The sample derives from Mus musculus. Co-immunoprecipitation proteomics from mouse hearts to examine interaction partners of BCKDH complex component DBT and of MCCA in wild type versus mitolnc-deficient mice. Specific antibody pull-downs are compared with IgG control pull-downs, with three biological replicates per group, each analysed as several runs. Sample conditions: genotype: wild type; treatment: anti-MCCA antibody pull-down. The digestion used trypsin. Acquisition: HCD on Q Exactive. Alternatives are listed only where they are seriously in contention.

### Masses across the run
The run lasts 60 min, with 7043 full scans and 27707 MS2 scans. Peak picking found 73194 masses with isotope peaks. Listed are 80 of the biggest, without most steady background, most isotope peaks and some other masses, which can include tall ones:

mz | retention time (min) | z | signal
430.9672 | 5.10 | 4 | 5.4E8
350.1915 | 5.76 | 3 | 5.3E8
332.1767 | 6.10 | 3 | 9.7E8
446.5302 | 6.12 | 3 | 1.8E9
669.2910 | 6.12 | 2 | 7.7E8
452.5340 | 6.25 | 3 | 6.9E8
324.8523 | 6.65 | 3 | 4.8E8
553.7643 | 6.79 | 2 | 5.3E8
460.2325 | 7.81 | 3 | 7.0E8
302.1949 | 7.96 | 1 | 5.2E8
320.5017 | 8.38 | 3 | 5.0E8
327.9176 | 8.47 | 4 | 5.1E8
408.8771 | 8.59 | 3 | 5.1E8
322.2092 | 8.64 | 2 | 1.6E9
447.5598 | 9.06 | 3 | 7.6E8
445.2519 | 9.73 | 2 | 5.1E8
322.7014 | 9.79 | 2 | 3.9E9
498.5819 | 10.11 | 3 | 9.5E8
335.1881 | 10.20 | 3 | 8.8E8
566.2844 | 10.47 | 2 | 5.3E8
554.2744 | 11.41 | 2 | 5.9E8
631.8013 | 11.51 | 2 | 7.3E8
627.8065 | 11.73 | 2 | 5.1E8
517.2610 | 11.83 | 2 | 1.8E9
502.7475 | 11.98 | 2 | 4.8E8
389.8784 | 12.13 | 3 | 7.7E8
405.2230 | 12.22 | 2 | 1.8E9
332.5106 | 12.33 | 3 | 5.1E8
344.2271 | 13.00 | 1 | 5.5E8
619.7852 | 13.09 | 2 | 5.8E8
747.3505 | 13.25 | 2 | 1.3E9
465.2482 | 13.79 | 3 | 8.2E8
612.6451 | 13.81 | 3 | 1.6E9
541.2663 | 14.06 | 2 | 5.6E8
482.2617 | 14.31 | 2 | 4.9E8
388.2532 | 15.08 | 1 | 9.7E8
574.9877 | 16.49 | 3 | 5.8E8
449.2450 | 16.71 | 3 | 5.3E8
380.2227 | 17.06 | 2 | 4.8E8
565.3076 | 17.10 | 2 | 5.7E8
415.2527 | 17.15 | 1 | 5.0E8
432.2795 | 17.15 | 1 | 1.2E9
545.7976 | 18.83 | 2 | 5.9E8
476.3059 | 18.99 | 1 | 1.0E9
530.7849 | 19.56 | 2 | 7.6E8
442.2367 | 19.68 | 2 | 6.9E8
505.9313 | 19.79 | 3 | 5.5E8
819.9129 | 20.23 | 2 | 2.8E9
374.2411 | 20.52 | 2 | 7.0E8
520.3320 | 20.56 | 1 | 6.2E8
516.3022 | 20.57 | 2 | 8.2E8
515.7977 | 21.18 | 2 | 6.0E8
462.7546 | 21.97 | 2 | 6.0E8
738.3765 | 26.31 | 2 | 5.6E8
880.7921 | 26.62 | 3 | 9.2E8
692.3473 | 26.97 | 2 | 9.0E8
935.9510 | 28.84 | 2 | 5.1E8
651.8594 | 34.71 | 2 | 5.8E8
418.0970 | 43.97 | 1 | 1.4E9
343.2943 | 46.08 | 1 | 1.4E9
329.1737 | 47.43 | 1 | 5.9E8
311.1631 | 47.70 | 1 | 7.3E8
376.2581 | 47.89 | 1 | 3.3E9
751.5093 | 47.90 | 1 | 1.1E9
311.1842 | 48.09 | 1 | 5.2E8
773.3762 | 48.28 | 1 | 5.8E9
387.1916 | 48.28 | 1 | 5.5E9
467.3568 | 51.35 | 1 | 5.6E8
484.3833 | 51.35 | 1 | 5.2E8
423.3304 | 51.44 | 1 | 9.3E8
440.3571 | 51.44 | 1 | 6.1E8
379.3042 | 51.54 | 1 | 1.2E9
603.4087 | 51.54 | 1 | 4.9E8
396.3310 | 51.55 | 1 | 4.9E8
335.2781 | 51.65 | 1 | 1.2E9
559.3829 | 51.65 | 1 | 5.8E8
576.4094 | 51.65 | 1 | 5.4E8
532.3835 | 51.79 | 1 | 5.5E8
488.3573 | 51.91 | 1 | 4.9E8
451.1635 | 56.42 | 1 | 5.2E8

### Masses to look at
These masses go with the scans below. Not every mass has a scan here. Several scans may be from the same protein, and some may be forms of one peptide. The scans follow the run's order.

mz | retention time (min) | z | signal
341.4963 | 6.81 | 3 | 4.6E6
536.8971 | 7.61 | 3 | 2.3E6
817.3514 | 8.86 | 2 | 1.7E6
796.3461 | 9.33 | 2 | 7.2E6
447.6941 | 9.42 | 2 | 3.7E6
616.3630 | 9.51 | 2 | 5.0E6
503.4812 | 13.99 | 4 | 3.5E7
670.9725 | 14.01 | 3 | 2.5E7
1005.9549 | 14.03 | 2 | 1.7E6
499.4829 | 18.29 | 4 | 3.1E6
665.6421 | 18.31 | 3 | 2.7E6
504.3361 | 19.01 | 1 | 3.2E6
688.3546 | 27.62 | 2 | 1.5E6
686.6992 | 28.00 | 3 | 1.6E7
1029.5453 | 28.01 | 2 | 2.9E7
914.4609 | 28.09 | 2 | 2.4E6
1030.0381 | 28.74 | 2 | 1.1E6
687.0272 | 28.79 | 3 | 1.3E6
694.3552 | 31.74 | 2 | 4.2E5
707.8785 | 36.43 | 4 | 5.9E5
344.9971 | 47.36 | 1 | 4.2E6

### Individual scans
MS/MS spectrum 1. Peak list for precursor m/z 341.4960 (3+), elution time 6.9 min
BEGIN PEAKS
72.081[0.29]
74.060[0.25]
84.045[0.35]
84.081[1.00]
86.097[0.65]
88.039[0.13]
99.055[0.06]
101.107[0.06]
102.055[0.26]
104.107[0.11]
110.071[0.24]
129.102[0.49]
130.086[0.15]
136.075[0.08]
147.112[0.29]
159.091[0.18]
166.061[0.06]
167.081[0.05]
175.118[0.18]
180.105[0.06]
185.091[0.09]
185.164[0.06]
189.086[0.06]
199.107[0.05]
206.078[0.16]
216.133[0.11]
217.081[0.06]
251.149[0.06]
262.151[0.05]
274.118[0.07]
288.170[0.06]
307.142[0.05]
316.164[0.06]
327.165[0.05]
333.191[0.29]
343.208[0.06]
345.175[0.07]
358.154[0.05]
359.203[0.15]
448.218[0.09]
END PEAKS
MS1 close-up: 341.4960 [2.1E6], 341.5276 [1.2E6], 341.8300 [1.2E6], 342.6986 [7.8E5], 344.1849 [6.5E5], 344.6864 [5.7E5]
Peak labels: 84.08 immonium K-NH3; 129.10 y1-H2O+; 84.05 immonium E-H2O; 147.11 y1+; 333.19 y2+; 102.06 immonium E; 74.06 y1++; 159.09 immonium W; 130.09 y1-NH3+; 88.04 immonium D; 216.13 b2+; 448.22 y3+; 345.18 b3+; 316.16 y2-NH3+; 101.11 a1+; 199.11 b2-NH3+; 327.17 b3-H2O+
Top candidate: KSEETDWK
Est. probability: 0.99
Alternatives: nothing close
Protein: Titin (Ttn, A2ASS6)

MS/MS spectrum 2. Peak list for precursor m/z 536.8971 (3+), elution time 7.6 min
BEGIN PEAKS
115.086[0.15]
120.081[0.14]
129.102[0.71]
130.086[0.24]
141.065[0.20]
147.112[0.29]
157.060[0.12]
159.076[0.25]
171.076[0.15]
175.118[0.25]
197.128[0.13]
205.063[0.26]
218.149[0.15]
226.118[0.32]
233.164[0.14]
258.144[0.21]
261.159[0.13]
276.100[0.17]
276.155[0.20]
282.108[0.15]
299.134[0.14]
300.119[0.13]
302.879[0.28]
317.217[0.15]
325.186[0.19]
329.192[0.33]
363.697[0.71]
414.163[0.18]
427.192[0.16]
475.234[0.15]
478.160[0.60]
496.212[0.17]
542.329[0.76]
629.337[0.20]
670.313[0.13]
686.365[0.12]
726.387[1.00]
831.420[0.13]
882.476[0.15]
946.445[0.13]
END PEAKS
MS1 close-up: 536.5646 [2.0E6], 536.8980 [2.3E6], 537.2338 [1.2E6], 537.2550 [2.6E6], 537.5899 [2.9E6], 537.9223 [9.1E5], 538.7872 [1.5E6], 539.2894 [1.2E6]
Peak labels: 542.33 y5+; 129.10 y1-H2O+; 478.16 b5+; 226.12 internal-PQ; 147.11 y1+; 205.06 b2+; 159.08 internal-AS; 130.09 y1-NH3+; 141.07 b2-CH4SO+; 325.19 internal-PQV; 414.16 b5-CH4SO+; 276.10 b3+; 282.11 internal-SDP-H2O; 218.15 y2+; 317.22 y3+; 299.13 b4-CH4SO+; 831.42 y8+; 946.45 y9+; 300.12 internal-SDP
Top candidate: M[+15.9949]GASDPSDSSDPQVAK with an M+1 precursor
Est. probability: 0.99
Alternatives: nothing close
Protein: Titin (Ttn, A2ASS6)

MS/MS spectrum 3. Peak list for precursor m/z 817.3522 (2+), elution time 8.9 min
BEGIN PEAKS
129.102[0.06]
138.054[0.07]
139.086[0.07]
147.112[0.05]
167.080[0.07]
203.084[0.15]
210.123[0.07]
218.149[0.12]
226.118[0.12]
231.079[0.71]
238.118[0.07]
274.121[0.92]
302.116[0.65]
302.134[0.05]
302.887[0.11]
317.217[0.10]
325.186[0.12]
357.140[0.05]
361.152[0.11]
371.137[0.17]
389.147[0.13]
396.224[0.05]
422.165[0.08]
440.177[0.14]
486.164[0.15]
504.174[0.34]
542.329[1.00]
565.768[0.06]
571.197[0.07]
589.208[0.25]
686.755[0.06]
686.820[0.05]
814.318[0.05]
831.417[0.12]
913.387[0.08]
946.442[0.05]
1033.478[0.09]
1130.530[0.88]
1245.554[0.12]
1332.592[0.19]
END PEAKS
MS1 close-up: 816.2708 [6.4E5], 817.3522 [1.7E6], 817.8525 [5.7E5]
Peak labels: 542.33 y5+; 274.12 a3+; 1130.53 y11+; 231.08 b2+; 302.12 b3+; 504.17 b5+; 589.21 internal-PSDSSD; 1332.59 y13+; 371.14 b4-H2O+; 203.08 a2+; 486.16 b5-H2O+; 389.15 b4+; 1245.55 y12+; 325.19 internal-PQV; 226.12 internal-PQ; 831.42 y8+; 218.15 y2+; 361.15 a4+; 317.22 y3+; 1033.48 y10+; 565.77 y11++; 129.10 y1-H2O+; 396.22 internal-PQVA; 946.44 y9+; 147.11 y1+
Top candidate: [+42.0106]-MGASDPSDSSDPQVAK
Est. probability: 0.85
Alternatives: nothing close
Protein: Titin (Ttn, A2ASS6)

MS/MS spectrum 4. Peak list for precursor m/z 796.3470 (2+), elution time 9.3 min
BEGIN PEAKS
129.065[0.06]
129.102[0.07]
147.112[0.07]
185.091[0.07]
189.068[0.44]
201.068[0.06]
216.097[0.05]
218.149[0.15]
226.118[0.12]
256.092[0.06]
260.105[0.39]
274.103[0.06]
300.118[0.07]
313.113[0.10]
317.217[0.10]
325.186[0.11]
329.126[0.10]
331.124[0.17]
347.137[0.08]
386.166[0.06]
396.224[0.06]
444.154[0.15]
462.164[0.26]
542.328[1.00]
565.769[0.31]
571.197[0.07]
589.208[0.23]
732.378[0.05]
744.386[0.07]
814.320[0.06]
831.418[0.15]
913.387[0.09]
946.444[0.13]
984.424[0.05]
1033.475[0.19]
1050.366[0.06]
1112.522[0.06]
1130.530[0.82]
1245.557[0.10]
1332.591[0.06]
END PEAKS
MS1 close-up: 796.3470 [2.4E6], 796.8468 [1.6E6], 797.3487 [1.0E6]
Compared with scan 3, the neutral mass is about 42.01 Da lighter. The peaks in common include that scan's y5+, y8+, y9+, y10+, y11+, y11++, y12+ and y13+. Shifted by that mass: that scan's b2+ to 189.07, b3+ to 260.11, b4+ to 347.14, b5+ to 462.16.
Peak labels: 542.33 y5+; 1130.53 y11+; 189.07 b2+; 260.11 b3+; 565.77 y11++; 462.16 b5+; 589.21 internal-PSDSSD; 1033.48 y10+; 331.12 internal-GASD; 444.15 b5-H2O+; 831.42 y8+; 218.15 y2+; 946.44 y9+; 226.12 internal-PQ; 325.19 internal-PQV; 1245.56 y12+; 317.22 y3+; 329.13 b4-H2O+; 347.14 b4+; 300.12 internal-SDP; 185.09 internal-PS; 129.10 y1-H2O+; 147.11 y1+; 744.39 y7+; 1332.59 y13+; 256.09 internal-ASD-H2O; 396.22 internal-PQVA; 1112.52 y11-H2O+; 129.07 internal-GA; 1050.37 b11+; 274.10 internal-ASD; 216.10 internal-GAS
Top candidate: MGASDPSDSSDPQVAK
Est. probability: 0.99
Alternatives: nothing close
Protein: Titin (Ttn, A2ASS6)

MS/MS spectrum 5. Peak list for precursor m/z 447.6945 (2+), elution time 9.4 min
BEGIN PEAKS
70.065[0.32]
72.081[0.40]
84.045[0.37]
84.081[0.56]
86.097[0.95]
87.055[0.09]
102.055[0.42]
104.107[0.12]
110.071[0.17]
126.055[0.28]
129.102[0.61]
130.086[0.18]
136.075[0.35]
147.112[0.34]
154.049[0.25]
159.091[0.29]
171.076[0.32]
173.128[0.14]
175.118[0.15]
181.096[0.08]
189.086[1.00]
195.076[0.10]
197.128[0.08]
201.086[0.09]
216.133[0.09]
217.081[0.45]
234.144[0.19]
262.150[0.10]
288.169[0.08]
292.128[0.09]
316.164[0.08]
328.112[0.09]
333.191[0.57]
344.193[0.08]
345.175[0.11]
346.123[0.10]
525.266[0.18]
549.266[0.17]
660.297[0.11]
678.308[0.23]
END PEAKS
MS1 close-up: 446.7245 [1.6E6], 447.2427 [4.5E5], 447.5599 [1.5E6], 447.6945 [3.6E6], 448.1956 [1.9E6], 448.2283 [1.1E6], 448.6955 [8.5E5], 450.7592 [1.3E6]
Compared with scan 1, this peptide measures about 128.09 Da lighter. The peaks in common include scan 1's y1+ and y2+. Shifted by that mass: scan 1's b3+ to 217.08 (b2+ here).
Peak labels: 189.09 a2+; 129.10 y1-H2O+; 333.19 y2+; 84.08 immonium K-NH3; 217.08 b2+; 102.06 immonium E; 84.05 immonium E-H2O; 147.11 y1+; 159.09 immonium W; 678.31 y5+; 130.09 y1-NH3+; 549.27 y4+; 660.30 y5-H2O+; 346.12 b3+; 328.11 b3-H2O+; 316.16 y2-NH3+
Top candidate: SEETDWK
Est. probability: 0.98
Alternatives: nothing close
Protein: Titin (Ttn, A2ASS6)

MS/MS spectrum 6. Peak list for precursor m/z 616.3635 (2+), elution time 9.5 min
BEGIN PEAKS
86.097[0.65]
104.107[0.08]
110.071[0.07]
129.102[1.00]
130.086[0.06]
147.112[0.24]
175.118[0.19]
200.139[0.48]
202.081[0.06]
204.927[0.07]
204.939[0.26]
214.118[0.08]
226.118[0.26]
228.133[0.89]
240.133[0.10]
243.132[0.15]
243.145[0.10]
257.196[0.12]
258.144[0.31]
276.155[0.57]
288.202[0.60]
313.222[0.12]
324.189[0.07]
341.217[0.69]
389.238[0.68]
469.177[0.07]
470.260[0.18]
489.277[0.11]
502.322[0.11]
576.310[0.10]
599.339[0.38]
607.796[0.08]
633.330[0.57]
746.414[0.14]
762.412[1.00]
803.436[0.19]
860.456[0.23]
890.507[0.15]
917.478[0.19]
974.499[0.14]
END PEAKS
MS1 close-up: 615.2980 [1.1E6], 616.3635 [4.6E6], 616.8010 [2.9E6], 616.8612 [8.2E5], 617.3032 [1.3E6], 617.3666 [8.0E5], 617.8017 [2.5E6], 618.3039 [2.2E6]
Peak labels: 762.41 y6+; 86.10 immonium L/I; 288.20 y2+; 175.12 y1+; 890.51 y7+; 214.12 b2+
Top candidate: VNKKPVYDLR
Est. probability: 0.90
Alternatives: nothing close
Protein: Titin (Ttn, A2ASS6)

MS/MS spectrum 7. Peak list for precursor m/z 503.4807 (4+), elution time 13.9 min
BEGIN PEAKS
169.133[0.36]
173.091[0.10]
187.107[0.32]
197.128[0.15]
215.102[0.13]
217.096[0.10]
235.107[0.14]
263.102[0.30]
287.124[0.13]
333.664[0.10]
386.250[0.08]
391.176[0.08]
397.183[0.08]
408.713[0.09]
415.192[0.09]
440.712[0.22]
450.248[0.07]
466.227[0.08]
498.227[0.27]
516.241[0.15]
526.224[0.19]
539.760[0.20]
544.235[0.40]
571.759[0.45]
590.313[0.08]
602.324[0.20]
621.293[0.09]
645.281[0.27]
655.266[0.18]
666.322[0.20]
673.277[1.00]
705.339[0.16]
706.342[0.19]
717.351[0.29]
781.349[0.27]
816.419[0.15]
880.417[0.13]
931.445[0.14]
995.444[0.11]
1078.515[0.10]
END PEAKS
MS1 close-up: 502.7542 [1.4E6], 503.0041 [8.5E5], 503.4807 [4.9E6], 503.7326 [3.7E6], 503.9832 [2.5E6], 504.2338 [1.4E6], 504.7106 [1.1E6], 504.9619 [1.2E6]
Peak labels: 673.28 b5+; 571.76 y9++; 544.24 b4+; 169.13 internal-PV-CO; 187.11 internal-DV-CO; 263.10 internal-FD; 717.35 y6-CH4SO+; 645.28 a5+; 781.35 y6+; 498.23 y8++; 440.71 y7++; 602.32 y5-CH4SO+; 539.76 y9-CH4SO++; 666.32 y5+; 526.22 b4-H2O+; 655.27 b5-H2O+; 197.13 internal-PV; 516.24 a4+; 816.42 y7-CH4SO+; 235.11 internal-FD-CO; 931.45 y8-CH4SO+; 880.42 y7+; 215.10 internal-DV; 995.44 y8+; 333.66 y5++; 1078.52 y9-CH4SO+; 408.71 y7-CH4SO++; 621.29 y10++; 415.19 b3+; 466.23 y8-CH4SO++; 397.18 b3-H2O+; 386.25 y3-CH4SO+; 391.18 y6++; 450.25 y3+
Top candidate: EREEEPVFDVDSEM[+15.9949]RK
Est. probability: 0.99
Alternatives: nothing close
Protein: Titin (Ttn, A2ASS6)

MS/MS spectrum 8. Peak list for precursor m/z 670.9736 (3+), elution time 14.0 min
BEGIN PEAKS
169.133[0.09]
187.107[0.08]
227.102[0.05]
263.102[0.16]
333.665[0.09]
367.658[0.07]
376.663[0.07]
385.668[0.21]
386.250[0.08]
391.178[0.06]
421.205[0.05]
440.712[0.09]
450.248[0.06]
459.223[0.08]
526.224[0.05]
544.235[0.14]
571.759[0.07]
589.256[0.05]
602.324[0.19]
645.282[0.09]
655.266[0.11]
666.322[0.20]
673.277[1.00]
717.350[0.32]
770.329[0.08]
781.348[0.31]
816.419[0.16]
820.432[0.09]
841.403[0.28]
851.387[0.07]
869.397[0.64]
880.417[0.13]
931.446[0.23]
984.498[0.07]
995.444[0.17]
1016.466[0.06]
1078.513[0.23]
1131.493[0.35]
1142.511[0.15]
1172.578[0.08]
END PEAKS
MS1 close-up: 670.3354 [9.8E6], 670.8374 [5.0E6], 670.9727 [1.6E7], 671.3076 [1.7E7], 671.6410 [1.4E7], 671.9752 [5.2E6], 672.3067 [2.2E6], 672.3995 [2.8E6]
Same neutral mass as scan 7, at another charge and at about the same time. The peaks in common include that scan's y5+, y5++, y6+, y6++, y7+, y7++, y8+ and y9++.
Peak labels: 673.28 b5+; 869.40 b7+; 1131.49 b9+; 717.35 y6-CH4SO+; 781.35 y6+; 841.40 a7+; 931.45 y8-CH4SO+; 1078.51 y9-CH4SO+; 385.67 b6++; 666.32 y5+; 602.32 y5-CH4SO+; 995.44 y8+; 816.42 y7-CH4SO+; 263.10 internal-FD; 1142.51 y9+; 544.24 b4+; 880.42 y7+; 655.27 b5-H2O+; 333.67 y5++; 645.28 a5+; 440.71 y7++; 770.33 b6+; 459.22 internal-PVFD; 386.25 y3-CH4SO+; 376.66 b6-H2O++; 571.76 y9++; 851.39 b7-H2O+; 1016.47 b8+; 450.25 y3+; 391.18 y6++; 227.10 internal-EP; 526.22 b4-H2O+
Top candidate: EREEEPVFDVDSEM[+15.9949]RK
Est. probability: 0.99
Alternatives: nothing close
Protein: Titin (Ttn, A2ASS6)

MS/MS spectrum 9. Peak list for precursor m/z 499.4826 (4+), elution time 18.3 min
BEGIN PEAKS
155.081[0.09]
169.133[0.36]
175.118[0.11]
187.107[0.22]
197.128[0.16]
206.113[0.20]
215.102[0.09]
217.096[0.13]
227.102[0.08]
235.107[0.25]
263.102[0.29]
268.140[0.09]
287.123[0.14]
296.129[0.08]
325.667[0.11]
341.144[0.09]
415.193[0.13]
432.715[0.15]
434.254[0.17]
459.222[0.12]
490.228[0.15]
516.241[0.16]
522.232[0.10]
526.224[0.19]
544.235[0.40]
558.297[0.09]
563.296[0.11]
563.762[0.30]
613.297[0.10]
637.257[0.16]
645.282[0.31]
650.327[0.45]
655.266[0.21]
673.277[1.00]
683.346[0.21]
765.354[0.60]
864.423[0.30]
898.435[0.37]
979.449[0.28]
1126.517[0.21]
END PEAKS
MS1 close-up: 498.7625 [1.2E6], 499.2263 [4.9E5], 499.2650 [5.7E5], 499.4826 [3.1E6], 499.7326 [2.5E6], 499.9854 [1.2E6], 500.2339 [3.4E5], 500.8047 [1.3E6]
Compared with scan 7, the neutral mass is about 15.99 Da lighter. Recurring here: scan 7's b3+, b4+ and b5+. Moved by the same mass, divided by the ion's charge: scan 7's y3+ to 434.25, y5+ to 650.33, y5++ to 325.67, y6+ to 765.35, y7+ to 864.42.
Peak labels: 673.28 b5+; 765.35 y6+; 650.33 y5+; 544.24 b4+; 169.13 internal-PV-CO; 645.28 a5+; 563.76 y9++; 864.42 y7+; 263.10 internal-FD; 979.45 y8+; 235.11 internal-FD-CO; 187.11 internal-DV-CO; 655.27 b5-H2O+; 1126.52 y9+; 526.22 b4-H2O+; 434.25 y3+; 197.13 internal-PV; 516.24 a4+; 432.72 y7++; 490.23 y8++; 415.19 b3+; 459.22 internal-PVFD; 325.67 y5++; 563.30 y4+; 613.30 y10++; 215.10 internal-DV; 268.14 b2-H2O+; 227.10 internal-EP
Top candidate: EREEEPVFDVDSEMRK
Est. probability: 0.99
Alternatives: nothing close
Protein: Titin (Ttn, A2ASS6)

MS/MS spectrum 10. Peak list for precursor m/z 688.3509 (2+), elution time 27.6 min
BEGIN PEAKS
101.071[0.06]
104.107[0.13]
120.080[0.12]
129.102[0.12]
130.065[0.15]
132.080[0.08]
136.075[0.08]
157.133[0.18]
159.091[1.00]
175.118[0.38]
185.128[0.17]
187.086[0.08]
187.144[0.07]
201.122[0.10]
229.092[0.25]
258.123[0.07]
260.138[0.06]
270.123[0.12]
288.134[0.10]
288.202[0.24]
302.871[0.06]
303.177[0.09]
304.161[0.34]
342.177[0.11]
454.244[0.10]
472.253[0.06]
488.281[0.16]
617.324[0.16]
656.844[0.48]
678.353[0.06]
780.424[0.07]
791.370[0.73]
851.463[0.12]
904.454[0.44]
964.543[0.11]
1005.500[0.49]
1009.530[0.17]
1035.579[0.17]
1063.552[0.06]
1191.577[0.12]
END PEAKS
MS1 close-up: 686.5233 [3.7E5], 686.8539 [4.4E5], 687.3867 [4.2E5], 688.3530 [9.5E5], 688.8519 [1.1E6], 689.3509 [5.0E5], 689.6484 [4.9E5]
Peak labels: 159.09 immonium W; 791.37 y6+; 1005.50 y8+; 904.45 y7+; 175.12 y1+; 288.20 y2+; 157.13 a2+; 185.13 b2+; 617.32 y5+; 488.28 y4+; 1191.58 y9+; 270.12 internal-WT-H2O; 454.24 b4-H2O+; 288.13 internal-WT; 258.12 internal-AW; 472.25 b4+; 260.14 internal-WT-CO
Top candidate: LAWTIC[+71.0371]EAELR
Est. probability: 0.90
Alternatives: nothing close
Protein: Titin (Ttn, A2ASS6)

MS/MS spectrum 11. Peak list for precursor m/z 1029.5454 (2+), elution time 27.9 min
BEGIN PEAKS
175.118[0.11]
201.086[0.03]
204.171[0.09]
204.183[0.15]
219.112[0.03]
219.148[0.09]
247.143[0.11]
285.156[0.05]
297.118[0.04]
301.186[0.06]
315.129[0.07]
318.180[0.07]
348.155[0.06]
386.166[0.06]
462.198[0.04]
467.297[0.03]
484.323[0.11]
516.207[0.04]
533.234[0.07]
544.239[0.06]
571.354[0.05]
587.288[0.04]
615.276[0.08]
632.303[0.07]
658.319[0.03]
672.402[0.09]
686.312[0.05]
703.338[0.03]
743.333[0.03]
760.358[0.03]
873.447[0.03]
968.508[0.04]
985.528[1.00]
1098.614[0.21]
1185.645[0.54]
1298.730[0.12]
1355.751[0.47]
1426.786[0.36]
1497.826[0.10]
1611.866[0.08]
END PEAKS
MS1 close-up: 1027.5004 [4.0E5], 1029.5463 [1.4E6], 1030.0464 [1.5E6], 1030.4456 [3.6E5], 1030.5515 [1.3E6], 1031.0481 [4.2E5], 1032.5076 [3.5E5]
Peak labels: 985.53 y9+; 1185.65 y11+; 1355.75 y13+; 1426.79 y14+; 1098.61 y10+; 1298.73 y12+; 247.14 b2+; 175.12 y1+; 484.32 y4+; 1497.83 y15+; 219.15 a2+; 672.40 y6+; 1611.87 y16+; 615.28 b6-NH3+; 632.30 b6+; 318.18 b3+; 315.13 internal-AEN; 544.24 b5-NH3+; 386.17 internal-AENA; 348.16 internal-FAE; 686.31 b7-NH3+; 571.35 y5+; 968.51 y9-NH3+; 462.20 internal-FAEN; 297.12 internal-AEN-H2O; 743.33 b8-NH3+; 703.34 b7+; 467.30 y4-NH3+; 873.45 b9+; 219.11 internal-FA; 760.36 b8+; 201.09 internal-AE
Top candidate: VFAENAAGLSLPSETSPLVR
Est. probability: 0.99
Alternatives: nothing close
Protein: Titin (Ttn, A2ASS6)

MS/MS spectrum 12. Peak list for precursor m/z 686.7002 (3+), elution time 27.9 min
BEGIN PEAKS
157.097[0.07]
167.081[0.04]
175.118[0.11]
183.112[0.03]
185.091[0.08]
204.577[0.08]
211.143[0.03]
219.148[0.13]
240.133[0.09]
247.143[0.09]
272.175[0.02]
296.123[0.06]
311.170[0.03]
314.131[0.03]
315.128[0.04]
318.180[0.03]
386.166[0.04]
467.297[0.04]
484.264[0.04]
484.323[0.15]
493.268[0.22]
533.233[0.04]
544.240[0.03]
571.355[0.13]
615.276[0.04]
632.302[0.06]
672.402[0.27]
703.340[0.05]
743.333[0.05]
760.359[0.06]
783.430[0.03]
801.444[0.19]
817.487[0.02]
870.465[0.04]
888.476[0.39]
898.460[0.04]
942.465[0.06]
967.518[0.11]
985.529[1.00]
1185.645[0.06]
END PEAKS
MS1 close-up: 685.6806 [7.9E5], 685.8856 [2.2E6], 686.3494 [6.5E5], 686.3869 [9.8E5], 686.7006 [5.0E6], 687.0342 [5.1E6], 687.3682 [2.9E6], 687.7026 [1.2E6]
The same neutral mass as scan 11, in a different charge state and at about the same time. Shared peaks include scan 11's b7+, b8+, y1+, y4+, y5+, y6+, y9+ and y11+.
Peak labels: 985.53 y9+; 888.48 y8+; 672.40 y6+; 493.27 y9++; 801.44 y7+; 484.32 y4+; 219.15 a2+; 571.36 y5+; 175.12 y1+; 967.52 y9-H2O+; 247.14 b2+; 185.09 internal-PS; 157.10 internal-PS-CO; 632.30 b6+; 296.12 internal-PSE-H2O; 1185.65 y11+; 760.36 b8+; 942.47 b10-H2O+; 743.33 b8-NH3+; 703.34 b7+; 615.28 b6-NH3+; 870.47 y8-H2O+; 467.30 y4-NH3+; 167.08 internal-PS-H2O; 315.13 internal-AEN; 484.26 y9-H2O++; 386.17 internal-AENA; 314.13 internal-PSE; 318.18 b3+; 783.43 y7-H2O+; 211.14 internal-LP; 544.24 b5-NH3+
Top candidate: VFAENAAGLSLPSETSPLVR
Est. probability: 0.99
Alternatives: nothing close
Protein: Titin (Ttn, A2ASS6)

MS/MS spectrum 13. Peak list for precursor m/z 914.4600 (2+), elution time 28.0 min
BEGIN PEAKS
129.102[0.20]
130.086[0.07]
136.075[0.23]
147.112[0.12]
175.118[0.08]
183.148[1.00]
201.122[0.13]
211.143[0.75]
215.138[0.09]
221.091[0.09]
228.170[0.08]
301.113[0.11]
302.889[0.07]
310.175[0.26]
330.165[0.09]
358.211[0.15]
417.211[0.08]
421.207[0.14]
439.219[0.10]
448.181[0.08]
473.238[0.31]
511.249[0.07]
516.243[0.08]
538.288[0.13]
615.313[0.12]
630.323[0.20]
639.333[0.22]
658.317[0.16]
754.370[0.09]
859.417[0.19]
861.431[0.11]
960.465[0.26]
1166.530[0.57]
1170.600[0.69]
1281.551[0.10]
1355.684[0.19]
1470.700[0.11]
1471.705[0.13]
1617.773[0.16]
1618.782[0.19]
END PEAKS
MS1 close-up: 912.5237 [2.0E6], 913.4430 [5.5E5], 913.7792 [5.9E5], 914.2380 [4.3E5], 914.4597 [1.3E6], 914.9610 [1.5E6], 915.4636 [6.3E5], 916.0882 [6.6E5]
Peak labels: 183.15 a2+; 211.14 b2+; 1170.60 y10+; 473.24 b4+; 310.18 y2+; 960.47 y8+; 136.08 immonium Y; 639.33 y5+; 630.32 a7+; 129.10 y1-H2O+; 859.42 y7+; 1355.68 y13+; 1618.78 y15+ M+1; 658.32 b7+; 1617.77 y15+; 358.21 b3+; 421.21 y3-H2O+; 538.29 y4+; 1471.71 y14+ M+1; 201.12 internal-TV; 147.11 y1+; 301.11 internal-DGGA; 1470.70 y14+; 439.22 y3+; 330.17 internal-TVE; 221.09 internal-GY; 215.14 internal-IT; 130.09 y1-NH3+
Top candidate: PLFDGGAPITGYTVEYK
Est. probability: 0.99
Alternatives: nothing close
Protein: Titin (Ttn, A2ASS6)

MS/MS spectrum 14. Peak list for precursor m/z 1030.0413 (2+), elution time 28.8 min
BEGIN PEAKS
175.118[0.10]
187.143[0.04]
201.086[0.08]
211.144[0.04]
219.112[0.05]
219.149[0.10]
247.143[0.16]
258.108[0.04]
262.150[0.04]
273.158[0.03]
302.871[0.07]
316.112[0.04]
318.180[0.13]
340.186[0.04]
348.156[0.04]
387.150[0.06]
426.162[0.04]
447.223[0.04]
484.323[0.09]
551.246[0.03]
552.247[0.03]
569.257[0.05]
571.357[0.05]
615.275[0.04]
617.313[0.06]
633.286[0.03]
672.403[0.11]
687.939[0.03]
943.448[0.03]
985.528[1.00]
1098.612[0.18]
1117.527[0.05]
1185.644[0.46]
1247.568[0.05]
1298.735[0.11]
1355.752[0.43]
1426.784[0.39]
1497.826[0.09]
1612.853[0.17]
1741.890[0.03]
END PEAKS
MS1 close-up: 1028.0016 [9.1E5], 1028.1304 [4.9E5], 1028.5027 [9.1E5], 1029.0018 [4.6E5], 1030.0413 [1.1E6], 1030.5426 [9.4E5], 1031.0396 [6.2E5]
Relative to scan 12, the neutral mass is about 0.99 Da heavier. Recurring here: scan 12's b2+, b3+, y1+, y4+, y5+, y6+, y9+ and y11+. Shifted by that mass: scan 12's b6+ to 633.29.
Peak labels: 985.53 y9+; 1185.64 y11+; 1355.75 y13+; 1426.78 y14+; 1098.61 y10+; 1612.85 y16+; 247.14 b2+; 318.18 b3+; 1298.74 y12+; 672.40 y6+; 219.15 a2+; 175.12 y1+; 484.32 y4+; 1497.83 y15+; 201.09 internal-AE; 387.15 internal-AEN[+0.9840]A; 219.11 internal-FA; 571.36 y5+; 316.11 internal-AEN[+0.9840]; 211.14 internal-LP; 348.16 internal-FAE; 258.11 internal-N[+0.9840]AA; 615.28 b6-H2O+; 447.22 b4+; 633.29 b6+; 1741.89 y17+; 943.45 b10-H2O+
Top candidate: VFAEN[+0.9840]AAGLSLPSETSPLVR
Est. probability: 0.99
Alternatives: nothing close
Protein: Titin (Ttn, A2ASS6)

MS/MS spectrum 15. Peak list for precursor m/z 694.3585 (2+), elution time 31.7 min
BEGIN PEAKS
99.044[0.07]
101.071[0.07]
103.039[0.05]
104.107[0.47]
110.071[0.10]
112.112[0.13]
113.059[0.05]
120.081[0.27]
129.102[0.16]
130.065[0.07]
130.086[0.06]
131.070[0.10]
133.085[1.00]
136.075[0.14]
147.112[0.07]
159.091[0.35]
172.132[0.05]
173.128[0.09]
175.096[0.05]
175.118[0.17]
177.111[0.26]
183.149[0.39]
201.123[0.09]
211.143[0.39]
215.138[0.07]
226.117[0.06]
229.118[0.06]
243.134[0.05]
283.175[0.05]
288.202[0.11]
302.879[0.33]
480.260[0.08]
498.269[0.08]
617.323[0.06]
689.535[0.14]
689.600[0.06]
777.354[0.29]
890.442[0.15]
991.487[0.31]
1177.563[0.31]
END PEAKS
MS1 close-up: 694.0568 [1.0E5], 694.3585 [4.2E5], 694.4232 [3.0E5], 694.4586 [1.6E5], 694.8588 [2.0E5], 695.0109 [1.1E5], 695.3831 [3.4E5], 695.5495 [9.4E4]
Compared with scan 10, this peptide measures about 12.02 Da heavier. The peaks in common include that scan's y1+, y2+ and y5+.
Peak labels: 183.15 a2+; 211.14 b2+; 159.09 immonium W; 991.49 y8+; 1177.56 y9+; 777.35 y6+; 175.12 y1+; 890.44 y7+; 112.11 a1+; 288.20 y2+; 498.27 b4+; 480.26 b4-H2O+; 215.14 internal-TI; 617.32 y5+; 243.13 internal-EL
Top candidate: [+26.0157]-LAWTIC[+57.0215]EAELR
Est. probability: 0.80
Alternatives: nothing close
Protein: Titin (Ttn, A2ASS6), if the peptide is right

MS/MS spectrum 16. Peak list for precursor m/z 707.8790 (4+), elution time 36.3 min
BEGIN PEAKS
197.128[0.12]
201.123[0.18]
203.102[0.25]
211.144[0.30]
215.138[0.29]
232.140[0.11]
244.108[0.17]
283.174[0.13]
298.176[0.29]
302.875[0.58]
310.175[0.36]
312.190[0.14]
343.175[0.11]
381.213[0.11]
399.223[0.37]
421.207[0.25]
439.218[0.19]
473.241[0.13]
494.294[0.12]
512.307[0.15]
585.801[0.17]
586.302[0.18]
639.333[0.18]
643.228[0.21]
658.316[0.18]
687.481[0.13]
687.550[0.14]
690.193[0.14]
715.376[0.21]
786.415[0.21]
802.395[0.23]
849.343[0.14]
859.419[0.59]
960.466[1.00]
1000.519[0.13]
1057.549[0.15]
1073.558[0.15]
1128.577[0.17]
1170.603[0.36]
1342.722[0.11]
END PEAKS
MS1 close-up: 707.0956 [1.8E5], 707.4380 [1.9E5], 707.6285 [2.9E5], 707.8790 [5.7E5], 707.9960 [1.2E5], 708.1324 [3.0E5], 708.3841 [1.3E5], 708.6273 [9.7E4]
Peak labels: 960.47 y8+; 859.42 y7+; 399.22 b4-H2O+; 310.18 y2+; 1170.60 y10+; 211.14 internal-PL; 298.18 b3-H2O+; 215.14 internal-TI; 203.10 b2+; 421.21 y3-H2O+; 802.40 y6+; 439.22 y3+; 639.33 y5+; 201.12 internal-TV; 586.30 y10++ M+1; 585.80 y10++; 244.11 internal-GW; 512.31 b5-H2O+; 1073.56 y9+; 312.19 internal-PIT; 473.24 internal-PLFD; 197.13 internal-TI-H2O; 343.18 internal-GWV
Top candidate: TTITIGWVKPLFDGGAPITGYTVEYK with an M+1 precursor
Est. probability: 0.90
Alternatives: nothing close
Protein: Titin (Ttn, A2ASS6)

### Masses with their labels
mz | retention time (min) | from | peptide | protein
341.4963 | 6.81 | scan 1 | KSEETDWK | Ttn
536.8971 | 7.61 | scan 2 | M[+15.9949]GASDPSDSSDPQVAK with an M+1 precursor | Ttn
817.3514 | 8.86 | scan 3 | [+42.0106]-MGASDPSDSSDPQVAK | Ttn
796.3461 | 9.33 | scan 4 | MGASDPSDSSDPQVAK | Ttn
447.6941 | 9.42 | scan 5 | SEETDWK | Ttn
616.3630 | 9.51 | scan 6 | VNKKPVYDLR | Ttn
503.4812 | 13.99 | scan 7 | EREEEPVFDVDSEM[+15.9949]RK | Ttn
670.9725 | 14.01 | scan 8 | EREEEPVFDVDSEM[+15.9949]RK | Ttn
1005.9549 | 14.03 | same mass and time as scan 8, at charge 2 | EREEEPVFDVDSEM[+15.9949]RK | Ttn
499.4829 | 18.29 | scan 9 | EREEEPVFDVDSEMRK | Ttn
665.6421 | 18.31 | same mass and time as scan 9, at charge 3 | EREEEPVFDVDSEMRK | Ttn
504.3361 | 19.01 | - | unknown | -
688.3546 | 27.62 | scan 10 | LAWTIC[+71.0371]EAELR | Ttn
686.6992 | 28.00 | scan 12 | VFAENAAGLSLPSETSPLVR | Ttn
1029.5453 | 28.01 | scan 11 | VFAENAAGLSLPSETSPLVR | Ttn
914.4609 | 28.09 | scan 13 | PLFDGGAPITGYTVEYK | Ttn
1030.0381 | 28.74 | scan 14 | VFAEN[+0.9840]AAGLSLPSETSPLVR | Ttn
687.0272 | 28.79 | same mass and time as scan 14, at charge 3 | VFAEN[+0.9840]AAGLSLPSETSPLVR | Ttn
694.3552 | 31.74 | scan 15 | [+26.0157]-LAWTIC[+57.0215]EAELR (uncertain) | Ttn, if the peptide is right
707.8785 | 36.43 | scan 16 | TTITIGWVKPLFDGGAPITGYTVEYK with an M+1 precursor | Ttn
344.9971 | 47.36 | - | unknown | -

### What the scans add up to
- Scans 1, 2, 3, 4, 5, 6, 7, 8, 9, 10, 11, 12, 13, 14 and 16: 9 peptides of Titin (Ttn, A2ASS6). These scans cover residues 27717-27727, 27821-27830, 27846-27865, 27887-27920 and 27952-27983 of its 35213 residues. Scan 15 may belong here too.